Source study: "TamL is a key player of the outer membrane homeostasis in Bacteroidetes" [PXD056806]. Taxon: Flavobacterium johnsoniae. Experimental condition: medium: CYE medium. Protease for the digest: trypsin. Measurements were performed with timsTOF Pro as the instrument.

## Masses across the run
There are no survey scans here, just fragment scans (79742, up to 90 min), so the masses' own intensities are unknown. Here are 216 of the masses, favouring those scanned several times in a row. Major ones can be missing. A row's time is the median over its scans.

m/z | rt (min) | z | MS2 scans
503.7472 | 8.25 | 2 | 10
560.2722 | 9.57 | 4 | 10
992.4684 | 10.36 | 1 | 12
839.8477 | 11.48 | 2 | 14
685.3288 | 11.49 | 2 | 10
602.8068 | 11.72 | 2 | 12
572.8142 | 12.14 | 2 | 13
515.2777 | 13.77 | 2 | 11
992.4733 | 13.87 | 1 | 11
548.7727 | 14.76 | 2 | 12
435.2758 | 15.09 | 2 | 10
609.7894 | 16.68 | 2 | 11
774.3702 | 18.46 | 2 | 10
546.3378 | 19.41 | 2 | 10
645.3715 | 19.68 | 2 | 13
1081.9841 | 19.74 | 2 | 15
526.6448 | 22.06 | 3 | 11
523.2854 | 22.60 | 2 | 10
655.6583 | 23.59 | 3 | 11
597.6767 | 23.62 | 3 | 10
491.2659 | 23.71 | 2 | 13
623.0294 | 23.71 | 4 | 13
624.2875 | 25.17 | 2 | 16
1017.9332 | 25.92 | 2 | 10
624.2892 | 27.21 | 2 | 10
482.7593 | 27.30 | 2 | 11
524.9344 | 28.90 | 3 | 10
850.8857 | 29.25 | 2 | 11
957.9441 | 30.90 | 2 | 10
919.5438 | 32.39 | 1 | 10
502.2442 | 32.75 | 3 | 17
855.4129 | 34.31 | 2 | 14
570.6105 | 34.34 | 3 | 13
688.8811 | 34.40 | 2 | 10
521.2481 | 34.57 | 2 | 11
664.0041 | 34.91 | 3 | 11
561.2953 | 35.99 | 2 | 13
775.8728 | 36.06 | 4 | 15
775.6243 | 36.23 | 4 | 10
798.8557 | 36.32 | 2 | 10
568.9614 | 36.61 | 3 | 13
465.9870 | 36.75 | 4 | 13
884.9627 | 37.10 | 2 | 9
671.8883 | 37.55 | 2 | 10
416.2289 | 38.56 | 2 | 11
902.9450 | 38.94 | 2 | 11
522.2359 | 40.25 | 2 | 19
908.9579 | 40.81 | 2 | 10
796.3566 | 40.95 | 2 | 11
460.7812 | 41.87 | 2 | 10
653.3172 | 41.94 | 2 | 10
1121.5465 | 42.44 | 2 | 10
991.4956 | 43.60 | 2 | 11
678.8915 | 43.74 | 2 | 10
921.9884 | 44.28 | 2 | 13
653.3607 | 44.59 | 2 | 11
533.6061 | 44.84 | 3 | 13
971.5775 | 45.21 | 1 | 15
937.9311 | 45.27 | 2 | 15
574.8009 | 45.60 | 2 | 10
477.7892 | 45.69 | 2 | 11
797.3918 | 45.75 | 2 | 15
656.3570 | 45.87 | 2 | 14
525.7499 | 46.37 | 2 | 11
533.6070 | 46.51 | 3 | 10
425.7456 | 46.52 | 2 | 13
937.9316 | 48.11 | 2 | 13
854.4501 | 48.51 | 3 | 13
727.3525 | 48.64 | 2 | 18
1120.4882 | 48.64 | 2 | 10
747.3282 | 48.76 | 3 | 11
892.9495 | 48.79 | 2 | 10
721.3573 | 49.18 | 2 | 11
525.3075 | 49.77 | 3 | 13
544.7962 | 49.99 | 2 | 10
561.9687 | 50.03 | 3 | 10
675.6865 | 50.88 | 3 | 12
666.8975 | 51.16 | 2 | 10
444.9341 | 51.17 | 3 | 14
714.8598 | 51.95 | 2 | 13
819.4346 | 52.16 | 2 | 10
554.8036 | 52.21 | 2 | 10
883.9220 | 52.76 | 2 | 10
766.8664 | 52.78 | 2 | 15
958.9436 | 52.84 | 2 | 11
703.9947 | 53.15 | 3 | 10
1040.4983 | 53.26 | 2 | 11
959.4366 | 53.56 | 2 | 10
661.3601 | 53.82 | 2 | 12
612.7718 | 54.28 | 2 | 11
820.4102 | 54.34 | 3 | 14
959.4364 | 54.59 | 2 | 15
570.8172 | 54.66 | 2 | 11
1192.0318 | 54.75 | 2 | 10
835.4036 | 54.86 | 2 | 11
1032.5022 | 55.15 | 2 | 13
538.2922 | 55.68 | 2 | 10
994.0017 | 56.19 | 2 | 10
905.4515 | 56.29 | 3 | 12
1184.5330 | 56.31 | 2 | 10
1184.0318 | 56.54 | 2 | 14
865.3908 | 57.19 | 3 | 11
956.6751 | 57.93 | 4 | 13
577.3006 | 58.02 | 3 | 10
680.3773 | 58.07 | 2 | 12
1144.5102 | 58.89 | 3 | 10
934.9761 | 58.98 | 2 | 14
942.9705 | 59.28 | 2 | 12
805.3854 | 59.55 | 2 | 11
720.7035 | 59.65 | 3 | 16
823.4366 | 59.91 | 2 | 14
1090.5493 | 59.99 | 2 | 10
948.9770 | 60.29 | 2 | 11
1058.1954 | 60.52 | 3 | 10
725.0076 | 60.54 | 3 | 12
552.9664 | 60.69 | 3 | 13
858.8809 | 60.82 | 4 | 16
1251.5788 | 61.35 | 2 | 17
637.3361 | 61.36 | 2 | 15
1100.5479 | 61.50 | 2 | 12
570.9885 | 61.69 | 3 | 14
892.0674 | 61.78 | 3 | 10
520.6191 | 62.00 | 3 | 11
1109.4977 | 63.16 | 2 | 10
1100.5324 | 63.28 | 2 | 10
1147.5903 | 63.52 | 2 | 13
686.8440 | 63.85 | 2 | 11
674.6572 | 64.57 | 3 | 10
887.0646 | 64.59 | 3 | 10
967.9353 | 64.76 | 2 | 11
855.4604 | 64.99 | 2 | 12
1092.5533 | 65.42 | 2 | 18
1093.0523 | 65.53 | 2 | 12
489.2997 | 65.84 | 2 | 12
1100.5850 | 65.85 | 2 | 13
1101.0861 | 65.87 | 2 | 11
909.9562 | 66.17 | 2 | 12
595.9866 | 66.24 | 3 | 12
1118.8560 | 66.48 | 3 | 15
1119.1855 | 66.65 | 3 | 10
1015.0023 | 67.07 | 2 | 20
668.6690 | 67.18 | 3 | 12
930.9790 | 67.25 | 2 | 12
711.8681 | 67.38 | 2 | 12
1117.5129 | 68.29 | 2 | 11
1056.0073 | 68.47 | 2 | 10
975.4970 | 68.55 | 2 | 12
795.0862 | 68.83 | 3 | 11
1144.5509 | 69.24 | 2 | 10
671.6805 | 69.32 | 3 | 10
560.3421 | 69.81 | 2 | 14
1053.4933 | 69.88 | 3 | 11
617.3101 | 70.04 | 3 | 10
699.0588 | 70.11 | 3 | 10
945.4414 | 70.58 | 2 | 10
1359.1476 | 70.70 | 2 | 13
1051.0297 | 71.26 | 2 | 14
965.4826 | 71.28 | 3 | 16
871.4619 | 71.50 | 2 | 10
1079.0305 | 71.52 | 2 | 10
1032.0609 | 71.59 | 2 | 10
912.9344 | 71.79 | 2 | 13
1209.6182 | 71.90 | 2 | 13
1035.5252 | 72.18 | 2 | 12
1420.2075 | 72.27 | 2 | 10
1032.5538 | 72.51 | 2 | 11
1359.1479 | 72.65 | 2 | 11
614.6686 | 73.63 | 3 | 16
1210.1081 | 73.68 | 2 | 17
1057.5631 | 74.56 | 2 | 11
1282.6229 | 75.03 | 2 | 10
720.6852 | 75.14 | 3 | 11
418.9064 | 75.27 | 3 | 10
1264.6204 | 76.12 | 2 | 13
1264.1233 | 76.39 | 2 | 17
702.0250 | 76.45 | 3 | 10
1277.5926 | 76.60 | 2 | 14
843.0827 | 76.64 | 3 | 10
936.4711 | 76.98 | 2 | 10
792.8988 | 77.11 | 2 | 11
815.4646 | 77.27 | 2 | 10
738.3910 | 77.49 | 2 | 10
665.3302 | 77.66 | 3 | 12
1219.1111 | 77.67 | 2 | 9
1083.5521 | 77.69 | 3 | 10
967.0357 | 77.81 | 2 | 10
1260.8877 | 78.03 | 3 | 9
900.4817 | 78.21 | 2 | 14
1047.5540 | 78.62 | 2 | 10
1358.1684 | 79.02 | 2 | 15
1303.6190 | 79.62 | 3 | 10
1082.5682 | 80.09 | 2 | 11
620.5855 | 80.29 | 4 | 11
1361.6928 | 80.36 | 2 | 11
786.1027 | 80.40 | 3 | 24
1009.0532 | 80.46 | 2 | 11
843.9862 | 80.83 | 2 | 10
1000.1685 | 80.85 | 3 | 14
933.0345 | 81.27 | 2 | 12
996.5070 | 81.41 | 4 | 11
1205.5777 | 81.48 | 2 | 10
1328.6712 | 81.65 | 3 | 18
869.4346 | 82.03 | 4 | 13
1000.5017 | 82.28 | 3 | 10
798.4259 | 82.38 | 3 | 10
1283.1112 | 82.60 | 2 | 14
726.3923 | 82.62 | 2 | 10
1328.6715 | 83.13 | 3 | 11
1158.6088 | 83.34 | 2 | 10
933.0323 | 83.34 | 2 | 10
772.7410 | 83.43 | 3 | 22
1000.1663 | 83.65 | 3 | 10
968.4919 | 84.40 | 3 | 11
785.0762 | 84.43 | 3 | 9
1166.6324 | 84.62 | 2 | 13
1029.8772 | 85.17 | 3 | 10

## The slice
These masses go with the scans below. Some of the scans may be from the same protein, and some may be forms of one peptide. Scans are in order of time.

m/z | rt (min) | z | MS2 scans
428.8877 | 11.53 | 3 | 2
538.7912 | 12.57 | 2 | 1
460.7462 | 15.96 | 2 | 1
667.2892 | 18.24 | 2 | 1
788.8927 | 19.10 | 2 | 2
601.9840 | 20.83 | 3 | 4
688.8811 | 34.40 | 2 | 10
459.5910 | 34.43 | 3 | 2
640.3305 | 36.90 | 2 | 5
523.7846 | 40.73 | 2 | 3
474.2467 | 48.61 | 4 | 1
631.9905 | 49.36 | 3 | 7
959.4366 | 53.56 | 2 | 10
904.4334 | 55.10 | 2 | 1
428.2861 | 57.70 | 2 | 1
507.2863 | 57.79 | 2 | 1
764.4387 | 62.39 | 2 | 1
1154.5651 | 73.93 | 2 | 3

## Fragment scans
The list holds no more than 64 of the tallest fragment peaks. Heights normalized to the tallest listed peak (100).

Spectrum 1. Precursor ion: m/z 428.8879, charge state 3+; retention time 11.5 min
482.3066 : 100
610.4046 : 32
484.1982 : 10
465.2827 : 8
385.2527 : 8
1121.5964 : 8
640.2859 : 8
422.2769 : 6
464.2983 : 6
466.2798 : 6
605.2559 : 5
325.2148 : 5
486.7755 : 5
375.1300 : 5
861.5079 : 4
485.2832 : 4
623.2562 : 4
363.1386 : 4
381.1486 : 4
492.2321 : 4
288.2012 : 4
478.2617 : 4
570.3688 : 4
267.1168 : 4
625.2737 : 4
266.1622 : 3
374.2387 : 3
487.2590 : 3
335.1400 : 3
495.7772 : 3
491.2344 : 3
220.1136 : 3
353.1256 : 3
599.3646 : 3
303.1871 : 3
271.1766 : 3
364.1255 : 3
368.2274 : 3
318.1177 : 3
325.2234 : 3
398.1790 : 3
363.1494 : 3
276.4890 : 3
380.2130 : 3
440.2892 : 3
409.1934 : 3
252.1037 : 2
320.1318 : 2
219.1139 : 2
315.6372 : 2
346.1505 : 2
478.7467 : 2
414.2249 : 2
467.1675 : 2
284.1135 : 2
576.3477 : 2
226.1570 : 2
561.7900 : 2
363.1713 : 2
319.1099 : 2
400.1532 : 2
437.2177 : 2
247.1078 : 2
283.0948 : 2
Peptide call: YMENHKPPIR
Confidence in the match: 0.99
From: Phenylalanine--tRNA ligase alpha subunit (pheS, A5FLW1)
Fragment matches:
- KP internal, 226.1570
- HK internal, 266.1622
- a2, 267.1168
- y2-17, 271.1766
- y2, 288.2012
- ENH-18 internal, 363.1386
- y3-17, 368.2274
- y6^2, 374.2387
- ENH internal, 381.1486
- y3, 385.2527
- y4-18, 464.2983
- y4-17, 465.2827
- y4, 482.3066
- y8-18^2, 486.7755
- y8-17^2, 487.2590
- y8^2, 495.7772
- y5, 610.4046
- y7, 861.5079
- y9, 1121.5964

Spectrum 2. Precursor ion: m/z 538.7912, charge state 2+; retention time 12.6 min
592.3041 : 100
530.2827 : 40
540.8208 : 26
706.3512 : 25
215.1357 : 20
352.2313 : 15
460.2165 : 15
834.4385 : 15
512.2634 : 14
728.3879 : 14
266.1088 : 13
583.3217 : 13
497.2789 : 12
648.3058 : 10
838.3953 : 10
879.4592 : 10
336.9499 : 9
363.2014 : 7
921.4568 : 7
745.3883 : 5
Peptide call: EIKNPYQGK
Confidence in the match: 0.99
From: Hypothetical lipoprotein (Fjoh_3066, A5FFE1)
Fragment matches:
- a2, 215.1357
- parent-17^2, 530.2827
- y5, 592.3041
- y6, 706.3512
- b6, 745.3883
- y7, 834.4385

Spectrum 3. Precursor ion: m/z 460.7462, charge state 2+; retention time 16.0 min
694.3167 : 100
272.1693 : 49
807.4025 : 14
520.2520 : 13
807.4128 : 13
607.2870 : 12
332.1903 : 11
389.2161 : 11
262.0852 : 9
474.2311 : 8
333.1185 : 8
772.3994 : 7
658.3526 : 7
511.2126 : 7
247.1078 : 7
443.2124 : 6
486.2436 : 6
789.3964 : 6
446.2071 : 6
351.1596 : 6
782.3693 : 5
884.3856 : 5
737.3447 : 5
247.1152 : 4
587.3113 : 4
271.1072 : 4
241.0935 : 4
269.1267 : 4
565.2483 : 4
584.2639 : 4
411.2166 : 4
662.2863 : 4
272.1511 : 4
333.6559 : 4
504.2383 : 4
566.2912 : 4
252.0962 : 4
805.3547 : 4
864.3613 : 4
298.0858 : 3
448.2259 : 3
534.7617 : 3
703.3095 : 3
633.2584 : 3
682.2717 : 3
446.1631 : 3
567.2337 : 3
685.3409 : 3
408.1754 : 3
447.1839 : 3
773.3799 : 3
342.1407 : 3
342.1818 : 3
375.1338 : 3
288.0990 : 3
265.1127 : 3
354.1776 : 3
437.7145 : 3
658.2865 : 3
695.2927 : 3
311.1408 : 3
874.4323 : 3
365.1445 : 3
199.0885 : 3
Peptide call: IISSMGAGGK
Confidence in the match: 0.99
From: UBA/THIF-type NAD/FAD binding protein (Fjoh_2776, A5FG62)
Fragment matches:
- y4, 332.1903
- y5, 389.2161
- y6, 520.2520
- y7, 607.2870
- y8, 694.3167
- y9-18, 789.3964
- y9, 807.4025
Another precursor seems to contribute: M[+15.9949]NALSDPR, charge 2, m/z 460.22; its peaks: b2 262.0852, y2 272.1693, b4 446.2071, y4 474.2311, y5 587.3113, y6 658.3526

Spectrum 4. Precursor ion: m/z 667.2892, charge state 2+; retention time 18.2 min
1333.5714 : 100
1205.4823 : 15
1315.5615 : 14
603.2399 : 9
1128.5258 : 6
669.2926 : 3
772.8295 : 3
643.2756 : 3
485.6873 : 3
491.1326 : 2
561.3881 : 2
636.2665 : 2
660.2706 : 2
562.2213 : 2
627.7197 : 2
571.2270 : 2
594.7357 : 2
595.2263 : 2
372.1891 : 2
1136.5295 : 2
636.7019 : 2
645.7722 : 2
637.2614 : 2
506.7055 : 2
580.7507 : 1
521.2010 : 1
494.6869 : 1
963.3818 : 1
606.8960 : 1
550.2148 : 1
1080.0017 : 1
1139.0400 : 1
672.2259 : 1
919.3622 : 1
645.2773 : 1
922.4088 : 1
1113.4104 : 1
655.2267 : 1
Peptide call: C[+57.0215]AEYLESNYGK
Confidence in the match: 0.50
From: Rhamnulose-1-phosphate aldolase/alcohol dehydrogenase (SAMN05444388_11285, A0A1M5TY77), if the peptide is right
Fragment matches:
- b5, 637.2614
- b9-17, 1113.4104
- parent, 1333.5714

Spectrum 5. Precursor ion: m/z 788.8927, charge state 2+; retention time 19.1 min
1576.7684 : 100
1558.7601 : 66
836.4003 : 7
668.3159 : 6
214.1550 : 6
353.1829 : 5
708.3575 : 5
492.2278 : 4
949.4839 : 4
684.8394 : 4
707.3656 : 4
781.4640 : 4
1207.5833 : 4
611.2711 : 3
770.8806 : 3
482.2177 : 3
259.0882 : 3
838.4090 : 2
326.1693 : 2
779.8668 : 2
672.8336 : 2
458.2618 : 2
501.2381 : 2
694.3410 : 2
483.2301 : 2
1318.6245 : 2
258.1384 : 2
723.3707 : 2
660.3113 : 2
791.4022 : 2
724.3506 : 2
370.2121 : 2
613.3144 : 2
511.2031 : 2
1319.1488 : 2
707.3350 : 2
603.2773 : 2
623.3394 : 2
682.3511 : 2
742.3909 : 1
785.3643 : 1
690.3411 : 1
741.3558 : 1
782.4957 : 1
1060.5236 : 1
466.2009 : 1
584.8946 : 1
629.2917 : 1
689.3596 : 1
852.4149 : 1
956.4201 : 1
Peptide call: QIQEELESKEESK
Confidence in the match: 0.99
From: Phenylalanine--tRNA ligase alpha subunit (pheS, A5FLW1)
Fragment matches:
- a2, 214.1550
- b3-17, 353.1829
- b3, 370.2121
- LESK internal, 458.2618
- b4-17, 482.2177
- y4, 492.2278
- b5-17, 611.2711
- y11^2, 668.3159
- y6-18, 689.3596
- y6-17, 690.3411
- b12-17^2, 707.3350
- y6, 707.3656
- b6-18, 723.3707
- b6-17, 724.3506
- y7, 836.4003
- b7-18, 852.4149
- y8, 949.4839
- y9-18, 1060.5236
- y10, 1207.5833
- y11-17, 1318.6245
- parent, 1576.7684

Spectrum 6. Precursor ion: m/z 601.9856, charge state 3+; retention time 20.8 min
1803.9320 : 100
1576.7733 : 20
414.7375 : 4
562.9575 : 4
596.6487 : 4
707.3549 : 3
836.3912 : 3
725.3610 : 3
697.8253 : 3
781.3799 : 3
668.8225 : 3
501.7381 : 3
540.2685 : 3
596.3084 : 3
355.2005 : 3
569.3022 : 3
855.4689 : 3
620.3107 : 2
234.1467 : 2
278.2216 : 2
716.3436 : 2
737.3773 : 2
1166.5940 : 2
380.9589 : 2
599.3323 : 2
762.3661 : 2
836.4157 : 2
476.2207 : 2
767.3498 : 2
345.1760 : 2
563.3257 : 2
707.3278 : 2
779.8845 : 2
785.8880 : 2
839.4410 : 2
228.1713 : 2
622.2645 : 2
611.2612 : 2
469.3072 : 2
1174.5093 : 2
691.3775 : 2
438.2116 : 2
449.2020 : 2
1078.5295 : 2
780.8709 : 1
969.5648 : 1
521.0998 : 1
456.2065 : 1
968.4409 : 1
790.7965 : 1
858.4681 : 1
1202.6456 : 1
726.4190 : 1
Peptide call: VKQIQEELESKEESK
Confidence in the match: 0.99
From: Phenylalanine--tRNA ligase alpha subunit (pheS, A5FLW1)
Fragment matches:
- b2, 228.1713
- y2, 234.1467
- y3-18, 345.1760
- b6-17^2, 355.2005
- b4, 469.3072
- parent-17^3, 596.3084
- y6, 707.3549
- y12-17^2, 716.3436
- b6, 726.4190
- y13-18^2, 779.8845
- b13^2, 785.8880
- y7, 836.3912
- b7, 855.4689
- y9, 1078.5295
- b10-18, 1166.5940
- y13, 1576.7733
- parent, 1803.9320

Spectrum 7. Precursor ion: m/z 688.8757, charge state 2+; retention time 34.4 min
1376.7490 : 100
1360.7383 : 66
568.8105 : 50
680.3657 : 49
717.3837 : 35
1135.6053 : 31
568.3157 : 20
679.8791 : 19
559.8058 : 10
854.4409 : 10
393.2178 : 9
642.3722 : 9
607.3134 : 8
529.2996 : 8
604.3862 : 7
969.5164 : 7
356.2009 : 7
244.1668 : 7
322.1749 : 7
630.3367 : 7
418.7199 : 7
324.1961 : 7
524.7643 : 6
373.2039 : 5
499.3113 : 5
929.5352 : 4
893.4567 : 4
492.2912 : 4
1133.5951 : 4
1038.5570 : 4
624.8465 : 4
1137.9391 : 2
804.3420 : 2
Peptide call: QLPALHSTVGEPK
Confidence in the match: 0.90
From: UBA/THIF-type NAD/FAD binding protein (Fjoh_2776, A5FG62)
Fragment matches:
- y2, 244.1668
- b3-17, 322.1749
- y3, 373.2039
- b4-17, 393.2178
- y8-18^2, 418.7199
- y5, 529.2996
- y11-17^2, 559.8058
- y11^2, 568.3157
- b12-17^2, 607.3134
- y12^2, 624.8465
- y6, 630.3367
- b6-18, 642.3722
- parent-18^2, 679.8791
- parent-17^2, 680.3657
- y7, 717.3837
- y8, 854.4409
- b9-18, 929.5352
- y10, 1038.5570
- b11, 1133.5951
- y11, 1135.6053
- parent, 1376.7490

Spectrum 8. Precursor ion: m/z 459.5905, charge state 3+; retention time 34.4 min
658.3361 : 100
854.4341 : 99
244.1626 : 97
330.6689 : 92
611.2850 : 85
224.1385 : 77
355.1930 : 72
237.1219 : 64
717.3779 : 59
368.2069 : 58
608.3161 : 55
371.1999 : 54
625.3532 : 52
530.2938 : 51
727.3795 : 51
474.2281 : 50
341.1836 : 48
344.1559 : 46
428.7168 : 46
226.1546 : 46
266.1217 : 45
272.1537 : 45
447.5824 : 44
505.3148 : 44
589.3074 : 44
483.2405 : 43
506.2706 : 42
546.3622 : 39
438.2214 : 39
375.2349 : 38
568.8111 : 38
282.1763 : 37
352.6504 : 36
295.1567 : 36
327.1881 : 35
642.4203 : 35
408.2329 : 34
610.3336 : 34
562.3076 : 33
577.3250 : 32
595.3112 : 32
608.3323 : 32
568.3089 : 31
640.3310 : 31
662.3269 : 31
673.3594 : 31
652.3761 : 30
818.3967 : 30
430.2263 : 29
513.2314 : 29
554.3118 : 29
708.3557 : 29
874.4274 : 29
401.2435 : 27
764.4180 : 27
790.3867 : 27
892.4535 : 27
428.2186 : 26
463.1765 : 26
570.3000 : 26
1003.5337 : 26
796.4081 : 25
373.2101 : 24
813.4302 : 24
Same neutral mass as scan 7, in a different charge state and at about the same time. Shared peaks include that scan's y2, y3, y7, y8 and y11^2.
Peptide call: QLPALHSTVGEPK
Confidence in the match: 0.99
From: UBA/THIF-type NAD/FAD binding protein (Fjoh_2776, A5FG62)
Fragment matches:
- b2-18, 224.1385
- y2-18, 226.1546
- y2, 244.1626
- y3-18, 355.1930
- y3, 373.2101
- y4, 430.2263
- b5-18, 505.3148
- y11^2, 568.3089
- y11^2 13C, 568.8111
- y7, 717.3779
- y8, 854.4341

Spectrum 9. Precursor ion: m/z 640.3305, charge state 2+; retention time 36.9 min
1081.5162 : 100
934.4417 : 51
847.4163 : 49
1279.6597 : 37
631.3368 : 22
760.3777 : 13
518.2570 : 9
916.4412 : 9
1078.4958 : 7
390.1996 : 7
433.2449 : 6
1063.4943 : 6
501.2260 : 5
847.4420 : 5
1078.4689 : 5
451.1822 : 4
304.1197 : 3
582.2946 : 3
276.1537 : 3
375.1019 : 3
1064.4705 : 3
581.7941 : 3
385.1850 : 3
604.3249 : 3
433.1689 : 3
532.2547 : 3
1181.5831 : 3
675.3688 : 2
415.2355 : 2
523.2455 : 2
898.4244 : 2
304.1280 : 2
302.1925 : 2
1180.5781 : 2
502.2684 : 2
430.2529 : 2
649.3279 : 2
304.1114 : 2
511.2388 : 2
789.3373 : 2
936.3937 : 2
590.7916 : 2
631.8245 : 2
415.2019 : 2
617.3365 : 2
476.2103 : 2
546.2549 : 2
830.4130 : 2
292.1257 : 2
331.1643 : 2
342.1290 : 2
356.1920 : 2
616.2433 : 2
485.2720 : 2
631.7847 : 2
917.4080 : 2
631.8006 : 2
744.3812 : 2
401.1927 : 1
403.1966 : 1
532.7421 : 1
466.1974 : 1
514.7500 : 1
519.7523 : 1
Peptide call: VVFSSEIQNEK
Confidence in the match: 0.99
From: UBA/THIF-type NAD/FAD binding protein (Fjoh_2776, A5FG62)
Fragment matches:
- y2, 276.1537
- SSE internal, 304.1114
- IQN internal, 356.1920
- y3, 390.1996
- y7-18^2, 415.2019
- b4-18, 415.2355
- b4, 433.2449
- FSSE internal, 451.1822
- y4-17, 501.2260
- b5-18, 502.2684
- y4, 518.2570
- y9-18^2, 532.2547
- y9-17^2, 532.7421
- y10-18^2, 581.7941
- y10-18^2 13C, 582.2946
- y10^2, 590.7916
- y5, 631.3368
- parent-17^2, 631.8245
- b6, 649.3279
- b7-18, 744.3812
- y6, 760.3777
- y7, 847.4163
- y8-18, 916.4412
- y8-17, 917.4080
- y8, 934.4417
- y9-18, 1063.4943
- y9-17, 1064.4705
- y9, 1081.5162
- y10, 1180.5781
- y10 13C, 1181.5831

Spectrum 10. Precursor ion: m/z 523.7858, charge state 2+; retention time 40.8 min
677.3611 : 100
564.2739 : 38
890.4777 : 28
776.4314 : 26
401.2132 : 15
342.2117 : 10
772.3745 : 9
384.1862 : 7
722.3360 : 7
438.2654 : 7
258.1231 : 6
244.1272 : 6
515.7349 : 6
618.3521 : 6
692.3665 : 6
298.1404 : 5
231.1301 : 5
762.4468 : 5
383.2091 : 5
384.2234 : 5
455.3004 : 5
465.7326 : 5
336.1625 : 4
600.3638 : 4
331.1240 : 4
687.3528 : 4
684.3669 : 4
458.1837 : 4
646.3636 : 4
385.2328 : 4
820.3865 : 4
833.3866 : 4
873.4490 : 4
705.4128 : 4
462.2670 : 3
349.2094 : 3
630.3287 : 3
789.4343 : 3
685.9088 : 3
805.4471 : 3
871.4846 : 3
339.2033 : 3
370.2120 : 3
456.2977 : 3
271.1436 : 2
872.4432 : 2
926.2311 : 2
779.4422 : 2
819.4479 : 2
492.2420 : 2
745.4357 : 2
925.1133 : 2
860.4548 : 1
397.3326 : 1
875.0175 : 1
Peptide call: GVNVLYPER
Confidence in the match: 0.99
From: 3-isopropylmalate dehydratase large subunit (leuC, A5FKC6)
Fragment matches:
- b3, 271.1436
- a4, 342.2117
- b4, 370.2120
- y3-18, 383.2091
- y3-17, 384.1862
- y3, 401.2132
- y4, 564.2739
- b6, 646.3636
- y5, 677.3611
- y6, 776.4314
- b8, 872.4432
- y7-17, 873.4490
- y7, 890.4777

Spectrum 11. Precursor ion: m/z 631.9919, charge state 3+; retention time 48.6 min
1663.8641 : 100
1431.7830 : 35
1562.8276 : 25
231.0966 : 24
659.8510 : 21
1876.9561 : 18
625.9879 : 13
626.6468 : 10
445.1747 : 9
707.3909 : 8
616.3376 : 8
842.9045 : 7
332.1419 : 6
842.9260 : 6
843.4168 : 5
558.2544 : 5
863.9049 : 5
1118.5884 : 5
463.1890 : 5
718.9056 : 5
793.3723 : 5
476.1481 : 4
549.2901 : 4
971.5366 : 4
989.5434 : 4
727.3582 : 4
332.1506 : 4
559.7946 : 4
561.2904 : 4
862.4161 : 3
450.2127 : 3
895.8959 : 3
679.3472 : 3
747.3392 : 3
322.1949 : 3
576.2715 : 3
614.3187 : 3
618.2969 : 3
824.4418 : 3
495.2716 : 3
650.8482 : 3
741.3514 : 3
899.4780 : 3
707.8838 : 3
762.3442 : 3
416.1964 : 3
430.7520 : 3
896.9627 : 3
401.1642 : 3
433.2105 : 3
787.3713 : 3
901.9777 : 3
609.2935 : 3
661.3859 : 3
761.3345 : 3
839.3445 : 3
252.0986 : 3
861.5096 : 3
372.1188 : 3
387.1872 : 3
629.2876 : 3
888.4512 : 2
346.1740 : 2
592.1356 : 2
Peptide call: TETMISLEESINDKKR
Confidence in the match: 0.99
From: Transcriptional regulator (BKM63_18305, A0A1B2U4Y1)
Fragment matches:
- b2, 231.0966
- b3, 332.1419
- y7^2, 430.7520
- TMIS internal, 433.2105
- b4-18, 445.1747
- b4, 463.1890
- y8^2, 495.2716
- b5-18, 558.2544
- y9^2, 559.7946
- b5, 576.2715
- y10^2, 616.3376
- parent-18^3, 625.9879
- y11-18^2, 650.8482
- y11^2, 659.8510
- y12-18^2, 707.3909
- y12-17^2, 707.8838
- b14-18^2, 787.3713
- y15-17^2, 888.4512
- y15^2, 896.9627
- y8-18, 971.5366
- y8, 989.5434
- y9, 1118.5884
- y12, 1431.7830
- y13, 1562.8276
- y14, 1663.8641

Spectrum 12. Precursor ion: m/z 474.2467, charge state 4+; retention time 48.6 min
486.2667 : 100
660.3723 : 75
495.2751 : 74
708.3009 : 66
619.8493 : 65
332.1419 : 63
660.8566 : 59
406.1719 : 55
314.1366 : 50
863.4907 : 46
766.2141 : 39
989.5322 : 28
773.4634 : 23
Same neutral mass as scan 11, in a different charge state and at about the same time. Shared peaks include that scan's b3, y8 and y8^2.
Peptide call: TETMISLEESINDKKR
Confidence in the match: 0.90
From: Transcriptional regulator (BKM63_18305, A0A1B2U4Y1)
Fragment matches:
- b3-18, 314.1366
- b3, 332.1419
- y8-18^2, 486.2667
- y8^2, 495.2751
- y5, 660.3723
- y6, 773.4634
- y8, 989.5322

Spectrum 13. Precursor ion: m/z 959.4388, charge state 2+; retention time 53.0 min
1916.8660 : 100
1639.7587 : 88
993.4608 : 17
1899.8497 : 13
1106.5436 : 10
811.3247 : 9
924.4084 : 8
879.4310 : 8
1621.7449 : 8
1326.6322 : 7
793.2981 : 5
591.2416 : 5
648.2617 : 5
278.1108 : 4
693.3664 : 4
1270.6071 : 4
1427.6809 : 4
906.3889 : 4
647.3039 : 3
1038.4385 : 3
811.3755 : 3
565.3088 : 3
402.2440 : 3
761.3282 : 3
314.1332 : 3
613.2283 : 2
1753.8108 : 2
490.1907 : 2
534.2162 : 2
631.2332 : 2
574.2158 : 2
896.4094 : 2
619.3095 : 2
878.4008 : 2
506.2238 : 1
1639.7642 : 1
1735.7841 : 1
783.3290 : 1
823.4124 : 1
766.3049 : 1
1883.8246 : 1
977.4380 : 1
Peptide call: unknown
Some peaks fit a peptide that may have been co-isolated: YNPDTGYLNGEQYNIR, charge 2, m/z 958.94; its peaks: y3 402.2440, b4 490.1907, y4 565.3088, b5 591.2416, b6 648.2617, y5 693.3664, b7 811.3247, y7 879.4310, b8 924.4084, y14 1639.7642, y15 1753.8108

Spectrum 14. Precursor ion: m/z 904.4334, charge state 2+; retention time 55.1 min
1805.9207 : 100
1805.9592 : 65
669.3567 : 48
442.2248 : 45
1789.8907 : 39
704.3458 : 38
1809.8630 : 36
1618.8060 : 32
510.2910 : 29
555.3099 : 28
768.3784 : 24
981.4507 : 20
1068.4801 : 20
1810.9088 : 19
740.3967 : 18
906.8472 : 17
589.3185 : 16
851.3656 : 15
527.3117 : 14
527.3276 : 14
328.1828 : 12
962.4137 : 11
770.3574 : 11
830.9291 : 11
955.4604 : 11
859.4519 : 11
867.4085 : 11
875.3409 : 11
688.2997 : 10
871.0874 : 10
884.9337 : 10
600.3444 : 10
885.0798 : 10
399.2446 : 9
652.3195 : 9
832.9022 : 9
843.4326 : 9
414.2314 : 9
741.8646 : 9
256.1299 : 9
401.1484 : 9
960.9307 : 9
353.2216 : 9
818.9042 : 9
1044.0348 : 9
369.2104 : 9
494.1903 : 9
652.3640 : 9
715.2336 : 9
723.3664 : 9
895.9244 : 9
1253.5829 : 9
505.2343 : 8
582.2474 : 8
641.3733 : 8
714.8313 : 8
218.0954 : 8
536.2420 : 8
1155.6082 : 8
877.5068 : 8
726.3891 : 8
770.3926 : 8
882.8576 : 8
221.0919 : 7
Peptide call: VIDNINASNYDDDIVK
Confidence in the match: 0.99
From: Hypothetical lipoprotein (Fjoh_0159, A5FNM6)
Fragment matches:
- b3, 328.1828
- a4, 414.2314
- b4, 442.2248
- b5, 555.3099
- y5, 589.3185
- b6-17, 652.3195
- b6, 669.3567
- y6, 704.3458
- b7-17, 723.3664
- b7, 740.3967
- y7, 867.4085
- parent-17^2, 895.9244
- y8, 981.4507
- y9, 1068.4801
- y11, 1253.5829

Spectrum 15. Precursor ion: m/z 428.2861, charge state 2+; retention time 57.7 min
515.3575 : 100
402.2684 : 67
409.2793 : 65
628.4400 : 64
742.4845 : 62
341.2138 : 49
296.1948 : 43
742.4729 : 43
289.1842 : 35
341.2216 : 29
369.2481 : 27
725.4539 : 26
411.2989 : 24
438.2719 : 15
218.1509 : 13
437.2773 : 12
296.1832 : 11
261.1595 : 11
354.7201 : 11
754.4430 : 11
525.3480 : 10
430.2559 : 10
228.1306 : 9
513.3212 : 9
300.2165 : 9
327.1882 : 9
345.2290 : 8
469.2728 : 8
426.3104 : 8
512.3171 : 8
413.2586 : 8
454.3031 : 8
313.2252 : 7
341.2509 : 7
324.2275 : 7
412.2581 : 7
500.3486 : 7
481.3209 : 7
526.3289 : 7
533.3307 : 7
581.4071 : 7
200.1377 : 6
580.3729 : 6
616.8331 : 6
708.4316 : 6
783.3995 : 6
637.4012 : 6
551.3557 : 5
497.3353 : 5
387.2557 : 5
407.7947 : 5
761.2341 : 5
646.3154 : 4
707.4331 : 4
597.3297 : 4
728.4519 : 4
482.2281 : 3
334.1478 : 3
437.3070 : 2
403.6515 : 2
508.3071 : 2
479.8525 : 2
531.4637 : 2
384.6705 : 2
Peptide call: LNLIIAAK
Confidence in the match: 0.99
From: UBA/THIF-type NAD/FAD binding protein (Fjoh_2776, A5FG62)
Fragment matches:
- a2, 200.1377
- y2, 218.1509
- b2, 228.1306
- y3, 289.1842
- a3, 313.2252
- b3, 341.2216
- IIAA internal, 369.2481
- y4, 402.2684
- LIIA internal, 411.2989
- a4, 426.3104
- b4-17, 437.2773
- b4, 454.3031
- y5, 515.3575
- y6, 628.4400
- y7-17, 725.4539
- y7, 742.4845

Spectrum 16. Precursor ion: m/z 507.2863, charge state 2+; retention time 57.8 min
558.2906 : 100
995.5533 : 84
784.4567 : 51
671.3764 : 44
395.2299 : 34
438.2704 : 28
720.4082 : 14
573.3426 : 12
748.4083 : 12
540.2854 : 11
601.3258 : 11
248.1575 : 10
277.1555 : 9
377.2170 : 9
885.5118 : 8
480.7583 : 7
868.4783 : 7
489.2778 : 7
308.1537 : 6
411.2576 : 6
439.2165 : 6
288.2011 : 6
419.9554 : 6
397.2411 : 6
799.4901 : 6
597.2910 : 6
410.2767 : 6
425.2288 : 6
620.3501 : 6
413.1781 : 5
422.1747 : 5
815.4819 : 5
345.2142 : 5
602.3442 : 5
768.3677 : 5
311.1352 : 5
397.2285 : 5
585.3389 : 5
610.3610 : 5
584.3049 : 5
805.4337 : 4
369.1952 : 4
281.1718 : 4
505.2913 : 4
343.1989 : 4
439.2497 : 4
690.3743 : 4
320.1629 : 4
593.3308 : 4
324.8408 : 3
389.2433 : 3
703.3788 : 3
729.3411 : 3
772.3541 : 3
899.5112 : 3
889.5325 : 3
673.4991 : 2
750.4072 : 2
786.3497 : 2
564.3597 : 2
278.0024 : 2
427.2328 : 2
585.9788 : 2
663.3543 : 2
Peptide call: QTLLYFTK
Confidence in the match: 0.99
From: Phenylalanine--tRNA ligase alpha subunit (pheS, A5FLW1)
Fragment matches:
- y2, 248.1575
- LY internal, 277.1555
- b3, 343.1989
- y3-18, 377.2170
- y3, 395.2299
- b4-18, 438.2704
- b4-17, 439.2497
- y4-18, 540.2854
- y4, 558.2906
- b5-18, 601.3258
- y5, 671.3764
- b6-18, 748.4083
- y6, 784.4567
- y7-17, 868.4783
- y7, 885.5118

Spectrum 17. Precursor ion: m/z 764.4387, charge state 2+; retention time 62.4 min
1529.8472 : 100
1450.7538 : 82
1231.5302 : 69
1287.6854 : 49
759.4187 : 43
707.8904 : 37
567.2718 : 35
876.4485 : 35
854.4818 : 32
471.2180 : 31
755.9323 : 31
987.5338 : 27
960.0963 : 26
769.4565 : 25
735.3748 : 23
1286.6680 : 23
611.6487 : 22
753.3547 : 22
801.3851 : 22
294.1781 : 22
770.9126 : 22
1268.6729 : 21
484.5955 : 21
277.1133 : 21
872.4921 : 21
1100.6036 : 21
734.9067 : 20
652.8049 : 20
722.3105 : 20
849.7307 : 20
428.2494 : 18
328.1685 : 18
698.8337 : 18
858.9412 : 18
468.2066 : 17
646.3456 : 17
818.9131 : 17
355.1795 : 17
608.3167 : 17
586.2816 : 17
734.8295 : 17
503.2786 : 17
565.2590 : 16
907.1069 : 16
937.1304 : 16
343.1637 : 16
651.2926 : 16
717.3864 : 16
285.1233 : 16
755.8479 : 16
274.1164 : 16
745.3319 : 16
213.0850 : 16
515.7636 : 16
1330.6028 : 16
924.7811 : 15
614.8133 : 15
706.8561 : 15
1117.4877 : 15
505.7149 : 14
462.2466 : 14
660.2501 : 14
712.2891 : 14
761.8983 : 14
Peptide call: LKGELEVIEEQIK
Confidence in the match: 0.99
From: C4-type zinc ribbon domain-containing protein (SAMN05444388_103218, A0A1M7DL79)
Fragment matches:
- b4, 428.2494
- y5, 646.3456
- y12^2, 707.8904
- parent-17^2, 755.9323
- y6, 759.4187
- b7, 769.4565
- y8, 987.5338
- y9, 1100.6036
- b11, 1268.6729
- y11, 1286.6680

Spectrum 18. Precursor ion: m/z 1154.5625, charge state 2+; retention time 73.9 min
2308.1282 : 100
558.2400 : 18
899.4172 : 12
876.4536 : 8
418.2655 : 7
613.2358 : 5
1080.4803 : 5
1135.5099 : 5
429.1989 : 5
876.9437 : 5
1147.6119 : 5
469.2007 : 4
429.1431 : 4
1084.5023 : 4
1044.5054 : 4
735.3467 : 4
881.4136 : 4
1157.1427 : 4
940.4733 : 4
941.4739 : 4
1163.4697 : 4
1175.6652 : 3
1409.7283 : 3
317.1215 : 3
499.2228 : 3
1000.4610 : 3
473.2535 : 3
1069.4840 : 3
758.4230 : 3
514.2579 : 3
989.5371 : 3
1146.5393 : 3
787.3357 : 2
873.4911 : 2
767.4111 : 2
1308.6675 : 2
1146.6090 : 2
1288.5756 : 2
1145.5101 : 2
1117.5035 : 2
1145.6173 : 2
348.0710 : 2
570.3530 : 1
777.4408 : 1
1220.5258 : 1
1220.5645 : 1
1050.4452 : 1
Peptide call: AEDIEPMITYGTNPGMGIGITK
Confidence in the match: 0.90
From: 3-isopropylmalate dehydratase large subunit (leuC, A5FKC6)
Fragment matches:
- y4, 418.2655
- b4, 429.1989
- b5, 558.2400
- y6-18, 570.3530
- y8-18, 758.4230
- y9, 873.4911
- b8-18, 881.4136
- b8, 899.4172
- y18^2, 940.4733
- b9, 1000.4610
- b10-18, 1145.5101
- y12, 1145.6173
- b11, 1220.5645
- y13, 1308.6675
- y14, 1409.7283
- parent, 2308.1282

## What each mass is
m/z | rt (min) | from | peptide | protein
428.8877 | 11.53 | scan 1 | YMENHKPPIR | pheS
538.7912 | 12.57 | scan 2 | EIKNPYQGK | Hypothetical lipoprotein (A5FFE1)
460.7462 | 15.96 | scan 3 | IISSMGAGGK | UBA/THIF-type NAD/FAD binding protein (A5FG62)
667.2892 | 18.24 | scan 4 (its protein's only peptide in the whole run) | C[+57.0215]AEYLESNYGK (uncertain) | Rhamnulose-1-phosphate aldolase/alcohol dehydrogenase (A0A1M5TY77), if the peptide is right (rests on one peptide)
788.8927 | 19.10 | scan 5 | QIQEELESKEESK | pheS
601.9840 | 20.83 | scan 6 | VKQIQEELESKEESK | pheS
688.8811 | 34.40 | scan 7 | QLPALHSTVGEPK | UBA/THIF-type NAD/FAD binding protein (A5FG62)
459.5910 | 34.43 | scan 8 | QLPALHSTVGEPK | UBA/THIF-type NAD/FAD binding protein (A5FG62)
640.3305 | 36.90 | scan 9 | VVFSSEIQNEK | UBA/THIF-type NAD/FAD binding protein (A5FG62)
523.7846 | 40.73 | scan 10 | GVNVLYPER | leuC
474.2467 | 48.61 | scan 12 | TETMISLEESINDKKR | Transcriptional regulator (A0A1B2U4Y1)
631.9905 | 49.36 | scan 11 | TETMISLEESINDKKR | Transcriptional regulator (A0A1B2U4Y1)
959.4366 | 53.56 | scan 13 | unassigned | -
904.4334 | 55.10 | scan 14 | VIDNINASNYDDDIVK | Hypothetical lipoprotein (A5FNM6)
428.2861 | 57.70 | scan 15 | LNLIIAAK | UBA/THIF-type NAD/FAD binding protein (A5FG62)
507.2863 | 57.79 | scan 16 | QTLLYFTK | pheS
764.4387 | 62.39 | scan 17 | LKGELEVIEEQIK | C4-type zinc ribbon domain-containing protein (A0A1M7DL79)
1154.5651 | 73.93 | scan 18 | AEDIEPMITYGTNPGMGIGITK | leuC

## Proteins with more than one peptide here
- Scans 1, 5, 6 and 16: 4 peptides of Phenylalanine--tRNA ligase alpha subunit (pheS, A5FLW1). These scans cover residues 70-84, 175-184 and 224-231 of its 339 residues.
- Scans 3, 7, 8, 9 and 15: 4 peptides of UBA/THIF-type NAD/FAD binding protein (Fjoh_2776, A5FG62). These scans cover residues 65-77, 128-135, 141-150 and 187-197 of its 237 residues.
- Scans 10 and 18: 2 peptides of 3-isopropylmalate dehydratase large subunit (leuC, A5FKC6). These scans cover residues 48-56 and 281-302 of its 464 residues.